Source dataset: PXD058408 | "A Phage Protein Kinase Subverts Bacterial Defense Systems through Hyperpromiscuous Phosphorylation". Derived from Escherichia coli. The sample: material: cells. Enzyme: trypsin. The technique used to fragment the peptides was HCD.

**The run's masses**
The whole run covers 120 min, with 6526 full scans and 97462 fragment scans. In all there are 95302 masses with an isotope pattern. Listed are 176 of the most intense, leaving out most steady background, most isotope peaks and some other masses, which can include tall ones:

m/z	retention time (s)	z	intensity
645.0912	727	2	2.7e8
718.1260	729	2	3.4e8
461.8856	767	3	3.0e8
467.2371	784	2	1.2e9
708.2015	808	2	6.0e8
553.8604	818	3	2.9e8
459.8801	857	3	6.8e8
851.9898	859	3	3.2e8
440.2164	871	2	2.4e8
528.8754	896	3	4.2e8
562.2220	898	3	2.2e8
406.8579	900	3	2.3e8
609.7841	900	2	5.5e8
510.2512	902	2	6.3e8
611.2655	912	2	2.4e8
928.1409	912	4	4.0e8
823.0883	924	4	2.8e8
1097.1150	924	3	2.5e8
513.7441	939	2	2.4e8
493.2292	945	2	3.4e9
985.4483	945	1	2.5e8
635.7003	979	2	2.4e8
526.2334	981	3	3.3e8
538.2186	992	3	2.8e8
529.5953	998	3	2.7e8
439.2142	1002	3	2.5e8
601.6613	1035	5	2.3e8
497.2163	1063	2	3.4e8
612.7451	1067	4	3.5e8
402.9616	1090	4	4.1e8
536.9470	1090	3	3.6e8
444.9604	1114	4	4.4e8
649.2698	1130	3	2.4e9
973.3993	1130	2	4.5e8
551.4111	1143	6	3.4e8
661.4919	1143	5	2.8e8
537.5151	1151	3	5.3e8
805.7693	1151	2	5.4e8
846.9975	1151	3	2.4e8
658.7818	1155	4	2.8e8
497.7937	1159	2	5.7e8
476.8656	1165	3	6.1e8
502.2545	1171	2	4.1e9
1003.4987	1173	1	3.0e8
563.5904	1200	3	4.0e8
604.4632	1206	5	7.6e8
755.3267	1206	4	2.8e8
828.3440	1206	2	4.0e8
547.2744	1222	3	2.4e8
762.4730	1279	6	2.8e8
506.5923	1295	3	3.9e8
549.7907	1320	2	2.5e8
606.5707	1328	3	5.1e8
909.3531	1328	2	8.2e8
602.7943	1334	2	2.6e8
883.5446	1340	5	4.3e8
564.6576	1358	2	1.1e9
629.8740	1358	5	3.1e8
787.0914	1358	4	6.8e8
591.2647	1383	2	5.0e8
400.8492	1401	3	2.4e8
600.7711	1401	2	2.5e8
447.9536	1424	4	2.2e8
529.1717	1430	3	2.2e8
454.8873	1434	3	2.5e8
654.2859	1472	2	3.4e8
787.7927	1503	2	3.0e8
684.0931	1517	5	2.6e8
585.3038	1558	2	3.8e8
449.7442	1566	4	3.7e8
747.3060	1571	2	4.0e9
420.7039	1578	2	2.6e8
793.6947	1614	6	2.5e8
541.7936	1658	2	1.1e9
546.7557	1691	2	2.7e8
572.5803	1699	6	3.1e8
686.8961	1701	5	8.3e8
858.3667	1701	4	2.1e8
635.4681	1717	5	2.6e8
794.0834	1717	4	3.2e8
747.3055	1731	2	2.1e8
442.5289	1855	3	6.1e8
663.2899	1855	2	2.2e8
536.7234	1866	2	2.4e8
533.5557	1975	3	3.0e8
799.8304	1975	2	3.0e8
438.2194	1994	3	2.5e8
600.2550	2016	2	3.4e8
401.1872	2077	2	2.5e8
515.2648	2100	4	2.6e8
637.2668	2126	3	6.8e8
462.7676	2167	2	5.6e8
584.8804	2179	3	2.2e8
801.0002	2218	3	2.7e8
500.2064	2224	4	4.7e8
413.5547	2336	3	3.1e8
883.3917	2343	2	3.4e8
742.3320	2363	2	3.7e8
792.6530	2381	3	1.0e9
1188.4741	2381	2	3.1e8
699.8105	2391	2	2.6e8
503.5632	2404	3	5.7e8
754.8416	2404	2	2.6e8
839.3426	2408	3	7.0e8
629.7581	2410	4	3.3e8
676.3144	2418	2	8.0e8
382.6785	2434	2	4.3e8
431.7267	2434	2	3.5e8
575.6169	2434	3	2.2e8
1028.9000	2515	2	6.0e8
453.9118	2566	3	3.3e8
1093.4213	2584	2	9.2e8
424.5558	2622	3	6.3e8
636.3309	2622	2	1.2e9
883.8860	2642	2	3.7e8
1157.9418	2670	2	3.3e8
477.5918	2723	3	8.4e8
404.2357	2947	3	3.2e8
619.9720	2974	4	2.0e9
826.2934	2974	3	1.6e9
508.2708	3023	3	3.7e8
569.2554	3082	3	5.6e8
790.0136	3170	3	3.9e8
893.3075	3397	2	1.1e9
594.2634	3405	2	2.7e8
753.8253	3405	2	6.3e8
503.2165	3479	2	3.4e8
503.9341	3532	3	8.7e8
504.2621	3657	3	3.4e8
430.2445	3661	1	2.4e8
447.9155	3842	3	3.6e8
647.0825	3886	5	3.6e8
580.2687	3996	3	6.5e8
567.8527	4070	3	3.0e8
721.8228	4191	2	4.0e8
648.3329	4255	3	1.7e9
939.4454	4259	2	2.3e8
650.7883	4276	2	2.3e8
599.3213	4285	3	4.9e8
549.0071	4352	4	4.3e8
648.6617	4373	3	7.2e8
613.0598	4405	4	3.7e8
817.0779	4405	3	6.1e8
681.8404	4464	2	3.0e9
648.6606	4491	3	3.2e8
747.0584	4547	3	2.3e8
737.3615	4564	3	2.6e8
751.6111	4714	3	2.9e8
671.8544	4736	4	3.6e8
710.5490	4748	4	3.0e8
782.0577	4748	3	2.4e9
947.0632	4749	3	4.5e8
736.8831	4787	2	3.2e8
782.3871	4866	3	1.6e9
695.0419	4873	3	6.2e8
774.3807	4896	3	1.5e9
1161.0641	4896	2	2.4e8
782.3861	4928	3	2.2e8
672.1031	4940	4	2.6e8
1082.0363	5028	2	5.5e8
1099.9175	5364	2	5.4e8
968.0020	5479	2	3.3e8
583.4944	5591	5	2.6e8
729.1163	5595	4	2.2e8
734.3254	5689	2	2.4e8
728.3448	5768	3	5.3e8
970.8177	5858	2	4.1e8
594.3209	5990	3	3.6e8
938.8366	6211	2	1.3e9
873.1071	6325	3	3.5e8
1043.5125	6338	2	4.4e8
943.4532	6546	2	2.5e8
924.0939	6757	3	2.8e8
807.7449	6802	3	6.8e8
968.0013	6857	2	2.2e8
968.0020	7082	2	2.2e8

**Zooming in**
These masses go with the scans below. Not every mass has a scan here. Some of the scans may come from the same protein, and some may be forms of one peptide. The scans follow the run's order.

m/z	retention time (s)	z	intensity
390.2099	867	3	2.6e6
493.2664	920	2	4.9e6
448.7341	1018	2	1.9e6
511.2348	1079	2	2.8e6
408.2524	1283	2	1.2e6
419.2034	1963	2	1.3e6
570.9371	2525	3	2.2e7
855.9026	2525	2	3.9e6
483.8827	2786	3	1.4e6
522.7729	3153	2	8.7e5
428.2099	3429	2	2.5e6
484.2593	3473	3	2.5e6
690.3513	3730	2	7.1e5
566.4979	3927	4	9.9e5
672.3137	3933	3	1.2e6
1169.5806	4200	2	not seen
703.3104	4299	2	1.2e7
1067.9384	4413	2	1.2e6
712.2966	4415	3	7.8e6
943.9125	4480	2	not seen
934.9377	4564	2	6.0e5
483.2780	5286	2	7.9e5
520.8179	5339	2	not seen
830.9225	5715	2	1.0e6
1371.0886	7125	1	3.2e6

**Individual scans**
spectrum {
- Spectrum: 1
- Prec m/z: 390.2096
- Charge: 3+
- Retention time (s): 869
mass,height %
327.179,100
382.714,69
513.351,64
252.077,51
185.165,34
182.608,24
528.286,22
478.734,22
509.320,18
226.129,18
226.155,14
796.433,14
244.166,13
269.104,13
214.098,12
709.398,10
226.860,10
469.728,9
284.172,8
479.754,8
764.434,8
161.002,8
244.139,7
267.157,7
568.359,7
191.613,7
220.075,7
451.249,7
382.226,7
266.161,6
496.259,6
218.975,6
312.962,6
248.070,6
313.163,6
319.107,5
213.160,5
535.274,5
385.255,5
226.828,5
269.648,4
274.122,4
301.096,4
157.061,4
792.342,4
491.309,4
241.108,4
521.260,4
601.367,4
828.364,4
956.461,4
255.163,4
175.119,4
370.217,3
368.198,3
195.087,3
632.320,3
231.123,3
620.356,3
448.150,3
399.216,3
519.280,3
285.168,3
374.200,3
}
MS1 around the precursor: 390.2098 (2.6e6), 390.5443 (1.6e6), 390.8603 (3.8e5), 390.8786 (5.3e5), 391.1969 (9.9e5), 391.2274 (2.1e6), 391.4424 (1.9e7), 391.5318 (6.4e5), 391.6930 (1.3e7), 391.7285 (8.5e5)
Call: VIC(cam)SAEPKHK
Chance of being right: 99%
Protein: Large ribosomal subunit protein bL36 (rpmJ, P0A7Q7)
Fragment annotation:
  185.17 a2
  213.16 b2
  255.16 y4^2
  266.16 y2-H2O
  284.17 y2
  469.73 y8-H2O^2
  478.73 y8^2
  491.31 y4-H2O
  509.32 y4
  535.27 y9^2
  620.36 y5-H2O
  709.40 y6
  796.43 y7
  956.46 y8

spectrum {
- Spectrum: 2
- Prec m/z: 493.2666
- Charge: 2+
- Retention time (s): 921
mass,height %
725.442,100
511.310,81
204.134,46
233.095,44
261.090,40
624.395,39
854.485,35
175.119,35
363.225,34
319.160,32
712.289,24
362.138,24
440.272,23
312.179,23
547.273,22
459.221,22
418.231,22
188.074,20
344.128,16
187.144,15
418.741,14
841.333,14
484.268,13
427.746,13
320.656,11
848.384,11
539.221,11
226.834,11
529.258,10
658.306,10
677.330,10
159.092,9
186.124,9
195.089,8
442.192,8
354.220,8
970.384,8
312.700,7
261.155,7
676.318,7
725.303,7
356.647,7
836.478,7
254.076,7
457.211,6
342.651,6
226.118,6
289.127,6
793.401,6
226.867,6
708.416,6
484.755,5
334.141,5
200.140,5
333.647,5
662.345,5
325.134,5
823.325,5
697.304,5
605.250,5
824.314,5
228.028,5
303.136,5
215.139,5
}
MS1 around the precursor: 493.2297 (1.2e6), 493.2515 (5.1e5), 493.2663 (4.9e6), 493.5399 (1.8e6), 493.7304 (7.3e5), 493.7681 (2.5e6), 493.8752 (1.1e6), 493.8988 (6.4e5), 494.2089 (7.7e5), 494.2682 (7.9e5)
Call: METIAKHR
Chance of being right: 99%
Protein: Large ribosomal subunit protein uL22 (rplV, P61177)
Fragment annotation:
  175.12 y1
  187.14 internal-TI-CO
  200.14 internal-AK
  215.14 internal-TI
  233.10 a2
  261.09 b2
  312.18 y2
  312.70 y5^2
  334.14 a3
  344.13 b3-H2O
  354.22 y6-H2O^2
  362.14 b3
  363.23 y6^2
  418.74 y7-H2O^2
  427.75 y7^2
  440.27 y3
  457.21 b4-H2O
  484.76 p-NH3^2
  511.31 y4
  624.40 y5
  708.42 y6-NH3
  725.44 y6
  793.40 b7-H2O
  836.48 y7-H2O
  854.49 y7

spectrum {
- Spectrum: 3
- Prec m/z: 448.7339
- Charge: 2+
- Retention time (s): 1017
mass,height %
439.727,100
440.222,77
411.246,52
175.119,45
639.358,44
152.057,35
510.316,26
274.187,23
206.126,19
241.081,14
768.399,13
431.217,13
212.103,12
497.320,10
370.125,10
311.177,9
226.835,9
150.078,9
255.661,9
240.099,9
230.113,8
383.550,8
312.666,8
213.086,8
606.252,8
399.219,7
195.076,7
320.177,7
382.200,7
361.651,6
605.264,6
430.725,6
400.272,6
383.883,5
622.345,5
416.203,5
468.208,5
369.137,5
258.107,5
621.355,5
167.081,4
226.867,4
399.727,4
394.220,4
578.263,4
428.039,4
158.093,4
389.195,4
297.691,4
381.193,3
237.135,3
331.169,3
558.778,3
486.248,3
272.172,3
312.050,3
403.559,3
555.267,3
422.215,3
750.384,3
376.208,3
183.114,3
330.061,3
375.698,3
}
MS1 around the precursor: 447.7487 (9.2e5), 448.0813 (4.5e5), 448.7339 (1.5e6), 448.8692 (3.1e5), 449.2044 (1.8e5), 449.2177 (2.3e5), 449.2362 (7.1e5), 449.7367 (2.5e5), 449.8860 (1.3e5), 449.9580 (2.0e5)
Call: QEEVHVR
Chance of being right: 99%
Protein: Biotin carboxylase (accC, Q8X9B6)
Fragment annotation:
  158.09 y1-NH3
  175.12 y1
  230.11 a2
  237.14 internal-VH
  240.10 b2-H2O
  241.08 b2-NH3
  255.66 y4^2
  258.11 b2
  274.19 y2
  311.18 y5-H2O^2
  369.14 b3-H2O
  370.13 b3-NH3
  375.70 y6-H2O^2
  394.22 y3-NH3
  411.25 y3
  439.73 p-H2O^2
  440.22 p-NH3^2
  468.21 b4-H2O
  510.32 y4
  605.26 b5-H2O
  606.25 b5-NH3
  639.36 y5
  750.38 y6-H2O
  768.40 y6

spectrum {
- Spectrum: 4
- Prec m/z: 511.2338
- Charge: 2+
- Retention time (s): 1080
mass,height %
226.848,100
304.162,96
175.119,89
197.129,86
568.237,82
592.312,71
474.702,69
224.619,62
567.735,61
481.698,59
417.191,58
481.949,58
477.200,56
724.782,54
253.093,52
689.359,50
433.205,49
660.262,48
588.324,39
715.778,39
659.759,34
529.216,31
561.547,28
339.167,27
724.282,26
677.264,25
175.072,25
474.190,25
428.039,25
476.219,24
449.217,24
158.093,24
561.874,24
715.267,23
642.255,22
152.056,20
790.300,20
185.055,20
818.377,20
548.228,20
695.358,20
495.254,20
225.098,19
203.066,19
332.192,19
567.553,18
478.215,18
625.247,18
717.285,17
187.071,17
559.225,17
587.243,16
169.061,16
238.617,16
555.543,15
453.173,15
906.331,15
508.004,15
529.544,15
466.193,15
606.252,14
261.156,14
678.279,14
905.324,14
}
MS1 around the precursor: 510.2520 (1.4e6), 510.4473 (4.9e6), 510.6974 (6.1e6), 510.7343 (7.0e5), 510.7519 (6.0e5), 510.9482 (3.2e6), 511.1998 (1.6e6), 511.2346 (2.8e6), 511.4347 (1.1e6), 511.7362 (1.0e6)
Call: EGENPYANK
Chance of being right: 90%
Protein: GTPase Der (der, P0A6P6)
Fragment annotation:
  169.06 b2-H2O
  187.07 b2
  261.16 y2
  332.19 y3
  495.25 y4
  592.31 y5

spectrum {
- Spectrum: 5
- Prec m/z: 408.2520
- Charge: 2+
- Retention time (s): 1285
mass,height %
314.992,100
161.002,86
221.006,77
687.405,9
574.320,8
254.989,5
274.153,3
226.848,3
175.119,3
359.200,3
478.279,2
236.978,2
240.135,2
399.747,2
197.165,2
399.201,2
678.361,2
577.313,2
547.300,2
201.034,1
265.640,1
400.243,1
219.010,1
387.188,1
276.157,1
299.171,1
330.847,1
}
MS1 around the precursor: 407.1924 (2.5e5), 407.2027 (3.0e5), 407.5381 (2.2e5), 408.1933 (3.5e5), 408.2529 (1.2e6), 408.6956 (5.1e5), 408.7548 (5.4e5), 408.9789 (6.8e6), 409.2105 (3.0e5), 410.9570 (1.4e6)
Call: KLGLQEK
Chance of being right: 90%
Protein: Biotin carboxylase (accC, Q8X9B6)
Fragment annotation:
  276.16 y2
  387.19 y3-NH3
  399.75 p-NH3^2
  574.32 y5
  687.41 y6

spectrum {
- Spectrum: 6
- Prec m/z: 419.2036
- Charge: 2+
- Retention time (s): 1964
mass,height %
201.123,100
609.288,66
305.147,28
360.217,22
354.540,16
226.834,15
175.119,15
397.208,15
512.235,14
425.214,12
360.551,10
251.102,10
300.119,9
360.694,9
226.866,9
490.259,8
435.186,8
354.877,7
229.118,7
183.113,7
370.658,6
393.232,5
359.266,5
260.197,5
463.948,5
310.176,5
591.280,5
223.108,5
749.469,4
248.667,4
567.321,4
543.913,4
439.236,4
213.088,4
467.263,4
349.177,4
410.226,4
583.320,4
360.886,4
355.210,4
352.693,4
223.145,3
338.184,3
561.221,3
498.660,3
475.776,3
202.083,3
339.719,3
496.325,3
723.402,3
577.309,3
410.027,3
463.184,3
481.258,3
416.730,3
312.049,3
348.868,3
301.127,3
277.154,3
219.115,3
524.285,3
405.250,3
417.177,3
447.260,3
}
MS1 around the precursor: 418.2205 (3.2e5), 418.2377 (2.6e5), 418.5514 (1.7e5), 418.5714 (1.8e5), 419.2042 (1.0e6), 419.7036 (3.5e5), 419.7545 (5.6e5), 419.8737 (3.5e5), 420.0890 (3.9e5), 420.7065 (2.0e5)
Call: DLPDSYK
Chance of being right: 85%
Protein: GTPase Der (der, P0A6P6)
Fragment annotation:
  201.12 a2
  213.09 internal-PD
  223.11 internal-SY-CO
  229.12 b2
  251.10 internal-SY
  300.12 internal-PDS
  305.15 y5^2
  310.18 y2
  397.21 y3
  463.18 internal-PDSY
  512.24 y4
  591.28 y5-H2O
  609.29 y5

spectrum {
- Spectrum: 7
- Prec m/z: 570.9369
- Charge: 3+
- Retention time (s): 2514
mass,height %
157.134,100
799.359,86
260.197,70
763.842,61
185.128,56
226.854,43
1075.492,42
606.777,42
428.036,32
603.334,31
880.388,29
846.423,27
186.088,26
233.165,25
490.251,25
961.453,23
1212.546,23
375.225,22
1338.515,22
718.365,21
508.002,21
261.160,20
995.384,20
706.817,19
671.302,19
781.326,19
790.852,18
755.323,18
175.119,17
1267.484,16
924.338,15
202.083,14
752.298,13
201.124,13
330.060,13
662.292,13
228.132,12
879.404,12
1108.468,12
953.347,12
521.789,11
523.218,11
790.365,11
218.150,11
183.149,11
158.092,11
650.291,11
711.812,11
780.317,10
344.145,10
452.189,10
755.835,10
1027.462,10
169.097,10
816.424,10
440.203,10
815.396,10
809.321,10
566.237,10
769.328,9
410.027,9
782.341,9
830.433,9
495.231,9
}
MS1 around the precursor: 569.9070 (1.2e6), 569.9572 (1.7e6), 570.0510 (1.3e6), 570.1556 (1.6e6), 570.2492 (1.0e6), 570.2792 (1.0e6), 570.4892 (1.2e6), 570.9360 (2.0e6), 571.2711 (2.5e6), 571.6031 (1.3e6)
Call: IANAEHNDGADIDDLK
Chance of being right: 99%
Protein: Large ribosomal subunit protein uL22 (rplV, P61177)
Fragment annotation:
  157.13 a2
  158.09 internal-AN-CO
  185.13 b2
  186.09 internal-AN
  260.20 y2
  344.15 internal-DID
  375.23 y3
  452.19 internal-NAEH
  490.25 y4
  603.33 y5
  606.78 y11^2
  662.29 y12-H2O^2
  671.30 y12^2
  706.82 y13^2
  718.37 y6
  755.32 y14-NH3^2
  763.84 y14^2
  790.37 y15-H2O^2
  790.85 y15-NH3^2
  799.36 y15^2
  846.42 y8
  961.45 y9
  1075.49 y10
  1108.47 b11
  1212.55 y11

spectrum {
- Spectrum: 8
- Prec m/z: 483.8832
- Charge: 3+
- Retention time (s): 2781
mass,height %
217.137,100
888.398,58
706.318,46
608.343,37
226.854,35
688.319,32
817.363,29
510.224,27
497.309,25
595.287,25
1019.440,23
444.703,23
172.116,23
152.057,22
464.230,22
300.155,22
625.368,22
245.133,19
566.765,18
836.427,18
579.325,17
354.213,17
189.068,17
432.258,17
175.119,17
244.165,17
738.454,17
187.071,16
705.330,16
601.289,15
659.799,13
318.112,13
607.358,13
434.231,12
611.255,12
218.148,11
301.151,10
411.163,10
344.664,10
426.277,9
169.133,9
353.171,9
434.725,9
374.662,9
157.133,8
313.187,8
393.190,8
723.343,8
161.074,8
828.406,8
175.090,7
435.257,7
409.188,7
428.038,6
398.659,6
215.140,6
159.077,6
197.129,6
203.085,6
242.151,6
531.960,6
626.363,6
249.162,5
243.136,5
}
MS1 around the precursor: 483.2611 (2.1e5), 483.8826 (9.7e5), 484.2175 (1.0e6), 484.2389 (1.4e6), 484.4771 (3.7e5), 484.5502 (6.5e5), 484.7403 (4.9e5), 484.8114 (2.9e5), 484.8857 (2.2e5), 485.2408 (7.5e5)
Call: MGELMAESHASMR
Chance of being right: 99%
Protein: Galactokinase (galK, P0A6T4)
Fragment annotation:
  161.07 a2
  175.12 y1
  189.07 b2
  300.16 internal-GEL
  301.15 y5^2
  318.11 b3
  344.66 y6^2
  393.19 y3
  409.19 y7^2
  444.70 y8^2
  464.23 y4
  510.22 y9^2
  566.77 y10^2
  601.29 y5
  659.80 y12^2
  688.32 y6
  817.36 y7
  888.40 y8
  1019.44 y9

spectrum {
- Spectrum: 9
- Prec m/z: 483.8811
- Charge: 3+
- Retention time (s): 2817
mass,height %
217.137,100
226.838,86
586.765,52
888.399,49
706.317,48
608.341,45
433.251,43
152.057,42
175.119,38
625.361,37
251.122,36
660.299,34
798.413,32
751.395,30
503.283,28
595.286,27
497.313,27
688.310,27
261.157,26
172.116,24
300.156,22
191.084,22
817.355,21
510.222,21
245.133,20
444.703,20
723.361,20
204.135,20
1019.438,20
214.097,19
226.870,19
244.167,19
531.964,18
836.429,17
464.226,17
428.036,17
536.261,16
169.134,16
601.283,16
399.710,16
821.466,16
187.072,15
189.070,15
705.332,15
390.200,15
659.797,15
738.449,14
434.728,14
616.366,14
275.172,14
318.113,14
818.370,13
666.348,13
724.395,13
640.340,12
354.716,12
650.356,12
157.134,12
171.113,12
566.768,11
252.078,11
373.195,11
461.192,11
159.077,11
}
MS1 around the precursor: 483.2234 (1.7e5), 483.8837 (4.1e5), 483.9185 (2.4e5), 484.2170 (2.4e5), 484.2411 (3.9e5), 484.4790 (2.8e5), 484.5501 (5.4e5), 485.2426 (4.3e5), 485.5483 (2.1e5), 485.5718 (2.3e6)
The same precursor as scan 8. Recurring here: that scan's y6, y7, y8, y8^2, y9, y9^2, y10^2 and y12^2.
Call: MGELMAESHASMR
Chance of being right: 99%
Protein: Galactokinase (galK, P0A6T4)
Fragment annotation:
  175.12 y1
  189.07 b2
  318.11 b3
  444.70 y8^2
  464.23 y4
  510.22 y9^2
  566.77 y10^2
  601.28 y5
  659.80 y12^2
  688.31 y6
  817.36 y7
  888.40 y8
  1019.44 y9

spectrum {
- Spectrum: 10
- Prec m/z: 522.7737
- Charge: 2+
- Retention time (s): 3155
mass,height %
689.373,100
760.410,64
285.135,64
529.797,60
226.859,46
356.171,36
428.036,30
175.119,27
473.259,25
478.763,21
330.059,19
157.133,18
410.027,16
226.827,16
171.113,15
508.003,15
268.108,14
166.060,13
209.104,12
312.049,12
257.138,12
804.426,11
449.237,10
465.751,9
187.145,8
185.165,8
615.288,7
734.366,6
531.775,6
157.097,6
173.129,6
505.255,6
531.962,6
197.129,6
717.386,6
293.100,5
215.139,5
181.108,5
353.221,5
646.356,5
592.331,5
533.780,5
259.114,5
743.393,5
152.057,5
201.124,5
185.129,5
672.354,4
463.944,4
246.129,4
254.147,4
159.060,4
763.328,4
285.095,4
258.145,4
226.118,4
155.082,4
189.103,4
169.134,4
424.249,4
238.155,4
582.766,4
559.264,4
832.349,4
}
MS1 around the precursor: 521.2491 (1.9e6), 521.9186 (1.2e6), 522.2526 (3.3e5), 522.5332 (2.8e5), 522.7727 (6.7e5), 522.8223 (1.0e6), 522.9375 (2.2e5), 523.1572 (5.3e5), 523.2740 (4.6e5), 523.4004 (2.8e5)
Call: FHAPGGFGVR
Chance of being right: 99%
Protein: Biotin carboxylase (accC, Q8X9B6)
Fragment annotation:
  175.12 y1
  226.12 internal-APG
  257.14 a2
  285.14 b2
  356.17 b3
  449.24 y9^2
  689.37 y7
  760.41 y8

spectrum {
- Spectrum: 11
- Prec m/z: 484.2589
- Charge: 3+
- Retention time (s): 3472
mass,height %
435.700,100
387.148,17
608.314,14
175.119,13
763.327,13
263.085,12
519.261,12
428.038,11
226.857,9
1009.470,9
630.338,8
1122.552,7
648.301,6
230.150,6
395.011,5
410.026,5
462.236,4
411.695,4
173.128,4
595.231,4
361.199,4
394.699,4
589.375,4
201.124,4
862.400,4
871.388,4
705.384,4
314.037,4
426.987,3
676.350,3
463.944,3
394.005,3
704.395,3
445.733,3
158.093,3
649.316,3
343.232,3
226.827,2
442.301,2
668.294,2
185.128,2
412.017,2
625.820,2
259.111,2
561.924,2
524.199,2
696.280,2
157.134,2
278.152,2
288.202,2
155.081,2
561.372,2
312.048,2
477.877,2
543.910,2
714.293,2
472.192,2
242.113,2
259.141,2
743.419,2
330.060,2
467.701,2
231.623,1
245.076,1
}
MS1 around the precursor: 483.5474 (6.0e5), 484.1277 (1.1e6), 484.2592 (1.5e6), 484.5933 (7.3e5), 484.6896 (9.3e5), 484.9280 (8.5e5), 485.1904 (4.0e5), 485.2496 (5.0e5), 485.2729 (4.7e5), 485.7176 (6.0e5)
Call: VTKIFVDEGPSMK
Chance of being right: 99%
Protein: Large ribosomal subunit protein uL22 (rplV, P61177)
Fragment annotation:
  173.13 a2
  201.12 b2
  231.62 y4^2
  242.11 internal-GPS
  278.15 y2
  343.23 internal-TKI
  442.30 b4
  462.24 y4
  519.26 y5
  589.38 b5
  625.82 y11^2
  648.30 y6
  676.35 y12^2
  763.33 y7
  862.40 y8
  1009.47 y9
  1122.55 y10

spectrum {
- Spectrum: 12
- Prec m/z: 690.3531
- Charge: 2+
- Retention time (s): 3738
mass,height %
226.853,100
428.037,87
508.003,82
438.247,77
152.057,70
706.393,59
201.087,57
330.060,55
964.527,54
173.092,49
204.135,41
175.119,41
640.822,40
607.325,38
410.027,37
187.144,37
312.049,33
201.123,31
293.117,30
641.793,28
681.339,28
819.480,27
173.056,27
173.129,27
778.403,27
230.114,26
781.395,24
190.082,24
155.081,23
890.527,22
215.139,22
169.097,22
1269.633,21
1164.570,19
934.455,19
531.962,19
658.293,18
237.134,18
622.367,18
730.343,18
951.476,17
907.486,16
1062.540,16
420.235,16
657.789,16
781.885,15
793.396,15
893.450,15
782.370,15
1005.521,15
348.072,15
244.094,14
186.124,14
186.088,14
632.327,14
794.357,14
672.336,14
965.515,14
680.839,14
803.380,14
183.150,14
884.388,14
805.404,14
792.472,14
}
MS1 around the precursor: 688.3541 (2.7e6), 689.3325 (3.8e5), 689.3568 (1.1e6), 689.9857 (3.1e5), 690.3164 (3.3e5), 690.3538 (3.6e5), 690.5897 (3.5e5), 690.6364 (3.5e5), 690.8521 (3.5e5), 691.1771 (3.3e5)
Call: HVEIQVLADGQGN
Chance of being right: 80%
Protein: Biotin carboxylase (accC, Q8X9B6), if the peptide is right
Fragment annotation:
  173.06 y2-NH3
  190.08 y2
  237.13 b2
  607.33 b5
  681.34 p-H2O^2
  706.39 b6
  819.48 b7
  890.53 b8
  1005.52 b9
  1062.54 b10

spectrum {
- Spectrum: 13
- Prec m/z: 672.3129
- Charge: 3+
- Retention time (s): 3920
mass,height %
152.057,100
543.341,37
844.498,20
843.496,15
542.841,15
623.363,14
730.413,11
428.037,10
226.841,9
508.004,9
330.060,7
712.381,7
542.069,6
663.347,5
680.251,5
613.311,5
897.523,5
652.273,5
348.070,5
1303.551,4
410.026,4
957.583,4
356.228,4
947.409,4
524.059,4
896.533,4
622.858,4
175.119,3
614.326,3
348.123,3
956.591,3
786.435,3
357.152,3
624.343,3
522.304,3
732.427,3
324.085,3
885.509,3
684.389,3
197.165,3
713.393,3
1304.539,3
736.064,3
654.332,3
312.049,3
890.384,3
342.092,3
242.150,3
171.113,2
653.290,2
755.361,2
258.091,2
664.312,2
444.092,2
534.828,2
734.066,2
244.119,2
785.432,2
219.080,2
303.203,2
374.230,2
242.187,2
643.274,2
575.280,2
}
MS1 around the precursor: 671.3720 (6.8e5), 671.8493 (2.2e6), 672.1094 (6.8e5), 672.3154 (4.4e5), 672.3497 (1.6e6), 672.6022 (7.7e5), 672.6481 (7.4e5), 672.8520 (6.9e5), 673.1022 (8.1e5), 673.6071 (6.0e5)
Call: KAGVPC(cam)VPGSDGPLGDDMDK
Chance of being right: 90%
Protein: Biotin carboxylase (accC, Q8X9B6)
Fragment annotation:
  356.23 b4
  613.31 b6
  643.27 y13-H2O^2
  652.27 y13^2
  680.25 y6
  712.38 b7
  890.38 y8
  947.41 y9
  1303.55 y13

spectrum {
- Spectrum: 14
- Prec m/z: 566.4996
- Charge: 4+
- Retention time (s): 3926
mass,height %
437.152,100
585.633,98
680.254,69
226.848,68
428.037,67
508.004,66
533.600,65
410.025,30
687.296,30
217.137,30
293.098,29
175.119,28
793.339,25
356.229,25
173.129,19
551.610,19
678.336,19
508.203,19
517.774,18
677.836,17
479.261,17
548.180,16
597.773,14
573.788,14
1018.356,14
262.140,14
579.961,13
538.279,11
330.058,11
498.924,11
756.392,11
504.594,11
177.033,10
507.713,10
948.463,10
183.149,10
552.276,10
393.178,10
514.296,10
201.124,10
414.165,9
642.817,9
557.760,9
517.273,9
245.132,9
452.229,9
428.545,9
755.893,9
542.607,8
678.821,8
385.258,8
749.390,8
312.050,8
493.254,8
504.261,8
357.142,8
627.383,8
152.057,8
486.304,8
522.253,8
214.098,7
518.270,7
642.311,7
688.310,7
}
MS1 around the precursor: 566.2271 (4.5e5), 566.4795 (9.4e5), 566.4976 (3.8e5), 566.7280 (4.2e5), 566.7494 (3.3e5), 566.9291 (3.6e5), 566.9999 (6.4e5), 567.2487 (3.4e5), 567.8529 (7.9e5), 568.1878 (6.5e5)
Call: KAGVPC(gsh)VPGSDGPLGDDMDK
Chance of being right: 35%
Protein: Biotin carboxylase (accC, Q8X9B6), if the peptide is right
Fragment annotation:
  262.14 y2
  356.23 b4
  393.18 y3
  508.20 y4
  557.76 b9^2
  680.25 y6
  687.30 b12^2
  793.34 y7

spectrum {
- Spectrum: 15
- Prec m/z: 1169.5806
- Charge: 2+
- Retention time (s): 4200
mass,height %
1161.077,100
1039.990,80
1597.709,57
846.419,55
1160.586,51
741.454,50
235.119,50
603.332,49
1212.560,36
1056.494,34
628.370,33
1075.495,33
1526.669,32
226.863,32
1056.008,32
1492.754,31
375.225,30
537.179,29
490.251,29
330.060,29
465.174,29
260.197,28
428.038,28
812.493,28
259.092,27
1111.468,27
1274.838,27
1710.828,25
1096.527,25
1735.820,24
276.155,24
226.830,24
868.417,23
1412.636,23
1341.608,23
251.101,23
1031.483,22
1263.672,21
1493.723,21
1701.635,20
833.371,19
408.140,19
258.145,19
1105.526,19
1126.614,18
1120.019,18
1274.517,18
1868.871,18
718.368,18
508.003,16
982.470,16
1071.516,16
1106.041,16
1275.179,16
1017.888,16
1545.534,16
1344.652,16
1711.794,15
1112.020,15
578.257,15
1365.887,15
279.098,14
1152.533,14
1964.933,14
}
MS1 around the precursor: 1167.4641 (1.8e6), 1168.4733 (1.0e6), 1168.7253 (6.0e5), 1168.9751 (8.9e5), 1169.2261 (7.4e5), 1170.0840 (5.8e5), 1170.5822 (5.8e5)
Relative to scan 7, the neutral mass is about 627.36 Da heavier. Recurring here: scan 7's y2, y3, y4, y5, y6, y8, y10 and y11. Moved by the same mass: scan 7's b2 to 812.49 (b8 here), b11 to 1735.82 (b17 here).
Call: KVLESAIANAEHNDGADIDDLK
Chance of being right: 99%
Protein: Large ribosomal subunit protein uL22 (rplV, P61177)
Fragment annotation:
  260.20 y2
  375.23 y3
  490.25 y4
  603.33 y5
  628.37 b6
  718.37 y6
  741.45 b7
  812.49 b8
  846.42 y8
  868.42 b17^2
  982.47 b19^2
  1031.48 b20-NH3^2
  1039.99 b20^2
  1056.01 y20^2
  1075.50 y10
  1096.53 b21^2
  1105.53 y21^2
  1126.61 b11
  1160.59 p-H2O^2
  1161.08 p-NH3^2
  1212.56 y11
  1263.67 b12
  1341.61 y12
  1412.64 y13
  1492.75 b14
  1526.67 y14
  1597.71 y15
  1735.82 b17
  1868.87 y18

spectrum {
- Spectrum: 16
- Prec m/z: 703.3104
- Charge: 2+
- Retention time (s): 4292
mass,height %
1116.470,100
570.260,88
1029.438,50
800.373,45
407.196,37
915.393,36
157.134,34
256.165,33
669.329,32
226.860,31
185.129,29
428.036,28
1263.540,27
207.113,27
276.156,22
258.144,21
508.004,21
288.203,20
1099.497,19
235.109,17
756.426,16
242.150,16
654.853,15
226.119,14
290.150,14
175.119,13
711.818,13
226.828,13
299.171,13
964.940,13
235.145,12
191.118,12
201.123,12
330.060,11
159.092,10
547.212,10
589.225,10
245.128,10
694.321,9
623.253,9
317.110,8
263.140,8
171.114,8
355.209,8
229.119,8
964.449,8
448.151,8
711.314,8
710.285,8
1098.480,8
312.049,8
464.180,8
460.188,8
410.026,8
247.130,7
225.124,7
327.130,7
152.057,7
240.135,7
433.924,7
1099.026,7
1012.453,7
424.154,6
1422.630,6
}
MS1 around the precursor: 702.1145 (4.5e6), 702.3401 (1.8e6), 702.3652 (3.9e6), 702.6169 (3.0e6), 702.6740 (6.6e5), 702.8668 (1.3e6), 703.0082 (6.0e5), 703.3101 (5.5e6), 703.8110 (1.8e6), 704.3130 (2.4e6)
Call: AAFSNDMVYMEK
Chance of being right: 99%
Protein: Biotin carboxylase (accC, Q8X9B6)
Fragment annotation:
  207.11 internal-FS-CO
  235.11 internal-FS
  235.15 internal-VY-CO
  258.14 y2-H2O
  263.14 internal-VY
  276.16 y2
  290.15 b3
  317.11 internal-SND
  407.20 y3
  424.15 internal-YME
  448.15 internal-SNDM
  460.19 internal-NDMV
  464.18 internal-FSND
  570.26 y4
  589.23 b6-NH3
  669.33 y5
  800.37 y6
  915.39 y7
  1029.44 y8
  1116.47 y9
  1263.54 y10

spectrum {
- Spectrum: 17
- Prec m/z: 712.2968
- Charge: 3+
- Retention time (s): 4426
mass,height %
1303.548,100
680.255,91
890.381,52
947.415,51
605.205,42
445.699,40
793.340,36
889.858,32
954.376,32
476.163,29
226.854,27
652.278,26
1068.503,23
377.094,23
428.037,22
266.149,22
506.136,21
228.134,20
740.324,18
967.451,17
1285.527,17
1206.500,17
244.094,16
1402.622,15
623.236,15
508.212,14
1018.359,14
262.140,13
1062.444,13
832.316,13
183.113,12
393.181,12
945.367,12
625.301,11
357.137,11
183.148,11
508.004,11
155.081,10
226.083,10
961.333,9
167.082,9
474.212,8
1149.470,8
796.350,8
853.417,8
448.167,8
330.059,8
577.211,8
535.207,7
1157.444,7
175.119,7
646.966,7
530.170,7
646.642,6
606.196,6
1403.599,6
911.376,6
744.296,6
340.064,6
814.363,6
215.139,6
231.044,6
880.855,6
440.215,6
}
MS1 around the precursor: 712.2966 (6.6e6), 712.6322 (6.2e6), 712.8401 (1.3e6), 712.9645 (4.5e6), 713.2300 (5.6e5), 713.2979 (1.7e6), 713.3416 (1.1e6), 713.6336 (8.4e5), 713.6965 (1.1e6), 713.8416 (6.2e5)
Relative to scan 13, the neutral mass is about 119.95 Da heavier. Shared peaks include that scan's y6, y9, y13 and y13^2.
Call: AGVPC(gsh)VPGSDGPLGDDMDK
Chance of being right: 85%
Protein: Biotin carboxylase (accC, Q8X9B6)
Fragment annotation:
  155.08 internal-PG
  228.13 b3
  262.14 y2
  393.18 y3
  445.70 y8^2
  474.21 y9^2
  506.14 internal-PC(gsh)
  508.21 y4
  605.21 internal-VPC(gsh)
  623.24 y5
  652.28 y13^2
  680.26 y6
  793.34 y7
  911.38 b7-H2O
  945.37 y16-H2O^2
  947.42 y9
  954.38 y16^2
  1062.44 y10
  1149.47 y11
  1206.50 y12
  1285.53 y13-H2O
  1303.55 y13
  1402.62 y14

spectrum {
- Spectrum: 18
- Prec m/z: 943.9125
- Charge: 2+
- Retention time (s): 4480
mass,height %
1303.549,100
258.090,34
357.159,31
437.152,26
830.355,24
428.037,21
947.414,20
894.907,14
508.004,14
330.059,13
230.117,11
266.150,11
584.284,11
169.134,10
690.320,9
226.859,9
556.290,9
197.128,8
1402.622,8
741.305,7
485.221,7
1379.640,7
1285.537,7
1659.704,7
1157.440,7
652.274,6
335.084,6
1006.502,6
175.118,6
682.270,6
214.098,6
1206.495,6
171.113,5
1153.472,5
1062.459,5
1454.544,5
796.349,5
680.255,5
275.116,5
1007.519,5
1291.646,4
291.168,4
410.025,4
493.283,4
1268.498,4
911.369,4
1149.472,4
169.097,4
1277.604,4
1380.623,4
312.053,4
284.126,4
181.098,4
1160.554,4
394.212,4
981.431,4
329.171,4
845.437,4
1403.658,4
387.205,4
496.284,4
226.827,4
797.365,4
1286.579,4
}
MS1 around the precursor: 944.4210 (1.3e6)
Compared with scan 13, the neutral mass is about 128.11 Da lighter. Shared peaks include that scan's y6, y9, y13 and y13^2. Shifted by that mass: that scan's b7 to 584.28 (b6 here).
Call: AGVPC(cam)VPGSDGPLGDDMDK
Chance of being right: 90%
Protein: Biotin carboxylase (accC, Q8X9B6)
Fragment annotation:
  357.16 internal-VPC(cam)
  485.22 b5
  556.29 a6
  584.28 b6
  652.27 y13^2
  680.26 y6
  830.36 y16^2
  947.41 y9
  1149.47 y11
  1206.50 y12
  1285.54 y13-H2O
  1303.55 y13
  1379.64 b15
  1402.62 y14
  1659.70 y16

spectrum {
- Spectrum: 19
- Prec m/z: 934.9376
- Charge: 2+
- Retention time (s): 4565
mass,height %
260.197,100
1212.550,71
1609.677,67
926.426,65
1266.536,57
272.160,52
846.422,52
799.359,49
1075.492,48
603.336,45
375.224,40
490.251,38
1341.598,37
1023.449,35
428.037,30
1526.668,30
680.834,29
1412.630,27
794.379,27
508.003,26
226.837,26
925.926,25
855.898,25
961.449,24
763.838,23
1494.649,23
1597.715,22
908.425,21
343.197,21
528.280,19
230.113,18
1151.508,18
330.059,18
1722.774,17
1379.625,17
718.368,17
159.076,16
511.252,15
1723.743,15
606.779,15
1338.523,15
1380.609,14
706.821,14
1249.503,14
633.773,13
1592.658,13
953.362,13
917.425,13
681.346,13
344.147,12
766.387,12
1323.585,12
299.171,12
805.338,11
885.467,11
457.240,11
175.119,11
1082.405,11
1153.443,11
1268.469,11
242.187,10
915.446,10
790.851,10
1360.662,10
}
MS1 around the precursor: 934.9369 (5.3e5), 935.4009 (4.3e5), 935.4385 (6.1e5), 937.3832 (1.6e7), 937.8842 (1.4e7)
Compared with scan 7, the neutral mass is about 158.07 Da heavier. Shared peaks include that scan's y8, y9, y10, y11, y11^2, y13^2, y14^2 and y15^2. Shifted by that mass: that scan's b2 to 343.20 (b4 here), b11 to 1266.54 (b13 here).
Call: SAIANAEHNDGADIDDLK
Chance of being right: 99%
Protein: Large ribosomal subunit protein uL22 (rplV, P61177)
Fragment annotation:
  159.08 b2
  242.19 y2-H2O
  260.20 y2
  272.16 b3
  299.17 internal-IAN
  343.20 b4
  344.15 internal-DID
  375.22 y3
  457.24 b5
  490.25 y4
  511.25 b6-NH3
  528.28 b6
  603.34 y5
  606.78 y11^2
  633.77 b13^2
  706.82 y13^2
  718.37 y6
  763.84 y14^2
  766.39 a8
  790.85 y15-NH3^2
  794.38 b8
  799.36 y15^2
  805.34 b16^2
  846.42 y8
  855.90 y16^2
  908.43 b9
  925.93 p-H2O^2
  926.43 p-NH3^2
  961.45 y9
  1023.45 b10
  1075.49 y10
  1151.51 b12
  1212.55 y11
  1249.50 b13-NH3
  1266.54 b13
  1323.59 y12-H2O
  1341.60 y12
  1379.63 b14
  1412.63 y13
  1494.65 b15
  1526.67 y14
  1592.66 b16-NH3
  1597.72 y15
  1609.68 b16
  1722.77 b17

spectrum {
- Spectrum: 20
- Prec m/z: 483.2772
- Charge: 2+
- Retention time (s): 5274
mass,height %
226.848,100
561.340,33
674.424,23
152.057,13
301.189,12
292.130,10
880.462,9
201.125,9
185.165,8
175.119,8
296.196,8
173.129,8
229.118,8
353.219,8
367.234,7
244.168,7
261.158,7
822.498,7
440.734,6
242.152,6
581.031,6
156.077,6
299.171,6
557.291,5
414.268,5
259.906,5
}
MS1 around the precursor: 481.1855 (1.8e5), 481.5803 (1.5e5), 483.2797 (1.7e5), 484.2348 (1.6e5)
Call: SGFIFIGPK
Chance of being right: 99%
Protein: Biotin carboxylase (accC, Q8X9B6)
Fragment annotation:
  244.17 y2
  292.13 b3
  301.19 y3
  414.27 y4
  561.34 y5
  674.42 y6

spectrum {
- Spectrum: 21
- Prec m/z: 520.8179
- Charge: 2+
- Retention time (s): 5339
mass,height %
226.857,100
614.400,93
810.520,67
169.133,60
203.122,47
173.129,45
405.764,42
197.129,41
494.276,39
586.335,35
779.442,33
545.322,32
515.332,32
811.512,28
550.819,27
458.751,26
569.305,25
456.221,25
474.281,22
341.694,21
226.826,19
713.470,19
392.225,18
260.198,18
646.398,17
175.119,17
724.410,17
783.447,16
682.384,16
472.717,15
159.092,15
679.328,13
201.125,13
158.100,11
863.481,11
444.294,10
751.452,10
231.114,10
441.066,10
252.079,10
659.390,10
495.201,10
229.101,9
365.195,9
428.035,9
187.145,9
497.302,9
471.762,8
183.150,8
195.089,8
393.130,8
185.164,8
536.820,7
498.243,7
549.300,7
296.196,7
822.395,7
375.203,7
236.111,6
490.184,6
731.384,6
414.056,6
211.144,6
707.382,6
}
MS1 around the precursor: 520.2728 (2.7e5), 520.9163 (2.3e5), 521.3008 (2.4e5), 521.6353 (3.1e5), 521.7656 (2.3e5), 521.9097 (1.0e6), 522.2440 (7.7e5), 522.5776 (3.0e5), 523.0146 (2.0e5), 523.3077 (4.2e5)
Call: MVPVVALVGR
Chance of being right: 99%
Protein: GTPase Der (der, P0A6P6)
Fragment annotation:
  175.12 y1
  203.12 a2
  231.11 b2
  296.20 internal-VPV
  405.76 y8^2
  444.29 y4
  515.33 y5
  614.40 y6
  713.47 y7
  810.52 y8

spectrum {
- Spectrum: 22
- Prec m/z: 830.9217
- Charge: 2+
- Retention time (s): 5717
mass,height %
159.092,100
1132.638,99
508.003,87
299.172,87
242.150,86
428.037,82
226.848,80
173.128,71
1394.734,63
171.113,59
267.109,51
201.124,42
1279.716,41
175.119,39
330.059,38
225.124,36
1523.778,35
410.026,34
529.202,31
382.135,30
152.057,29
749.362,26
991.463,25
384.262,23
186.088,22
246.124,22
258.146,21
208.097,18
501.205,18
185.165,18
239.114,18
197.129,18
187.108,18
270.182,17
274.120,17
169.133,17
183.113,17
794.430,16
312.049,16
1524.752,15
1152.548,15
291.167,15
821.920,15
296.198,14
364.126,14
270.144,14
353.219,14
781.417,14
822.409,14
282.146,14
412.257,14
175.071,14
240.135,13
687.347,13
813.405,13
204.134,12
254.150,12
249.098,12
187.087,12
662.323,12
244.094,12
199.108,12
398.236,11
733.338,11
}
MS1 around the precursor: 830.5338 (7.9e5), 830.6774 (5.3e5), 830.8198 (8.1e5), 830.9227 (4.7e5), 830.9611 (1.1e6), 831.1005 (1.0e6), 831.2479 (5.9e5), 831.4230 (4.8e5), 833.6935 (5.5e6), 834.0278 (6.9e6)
Call: HEDFPYQEILLTR
Chance of being right: 90%
Protein: Transcriptional repressor MprA (mprA, P0ACS1)
Fragment annotation:
  175.12 y1
  239.11 a2
  249.10 b2-H2O
  267.11 b2
  364.13 b3-H2O
  382.14 b3
  529.20 b4
  821.92 p-H2O^2
  822.41 p-NH3^2
  1132.64 y9
  1279.72 y10
  1394.73 y11
  1523.78 y12

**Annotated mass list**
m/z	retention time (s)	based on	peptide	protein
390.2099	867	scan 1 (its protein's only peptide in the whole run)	VIC(cam)SAEPKHK	rpmJ (rests on one peptide)
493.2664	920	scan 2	METIAKHR	rplV
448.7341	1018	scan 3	QEEVHVR	accC
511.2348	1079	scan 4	EGENPYANK	der
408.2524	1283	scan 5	KLGLQEK	accC
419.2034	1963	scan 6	DLPDSYK	der
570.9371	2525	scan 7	IANAEHNDGADIDDLK	rplV
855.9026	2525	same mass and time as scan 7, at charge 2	IANAEHNDGADIDDLK	rplV
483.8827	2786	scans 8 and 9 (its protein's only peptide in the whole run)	MGELMAESHASMR	galK (rests on one peptide)
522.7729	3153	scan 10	FHAPGGFGVR	accC
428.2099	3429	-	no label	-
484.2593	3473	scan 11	VTKIFVDEGPSMK	rplV
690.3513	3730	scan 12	HVEIQVLADGQGN (uncertain)	accC, if the peptide is right
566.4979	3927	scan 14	KAGVPC(gsh)VPGSDGPLGDDMDK (only a guess)	accC, if the peptide is right
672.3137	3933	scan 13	KAGVPC(cam)VPGSDGPLGDDMDK	accC
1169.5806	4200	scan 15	KVLESAIANAEHNDGADIDDLK	rplV
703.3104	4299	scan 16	AAFSNDMVYMEK	accC
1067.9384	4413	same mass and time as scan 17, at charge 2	AGVPC(gsh)VPGSDGPLGDDMDK	accC
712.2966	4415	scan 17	AGVPC(gsh)VPGSDGPLGDDMDK	accC
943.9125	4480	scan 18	AGVPC(cam)VPGSDGPLGDDMDK	accC
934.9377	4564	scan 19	SAIANAEHNDGADIDDLK	rplV
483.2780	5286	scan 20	SGFIFIGPK	accC
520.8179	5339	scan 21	MVPVVALVGR	der
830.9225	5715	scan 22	HEDFPYQEILLTR	mprA
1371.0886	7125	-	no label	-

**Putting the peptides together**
- Scans 2, 7, 11, 15 and 19: 5 peptides of Large ribosomal subunit protein uL22 (rplV, P61177). These scans cover residues 1-8 and 49-83 of its 110 residues.
- Scans 3, 5, 10, 13, 16, 17, 18 and 20: 7 peptides of Biotin carboxylase (accC, Q8X9B6). These scans cover residues 98-106, 125-144, 191-202, 325-331, 357-366 and 443-449 of its 449 residues. Scans 12 and 14 may belong here too.
- Scans 4, 6 and 21: 3 peptides of GTPase Der (der, P0A6P6). These scans cover residues 1-10, 429-435 and 459-467 of its 490 residues.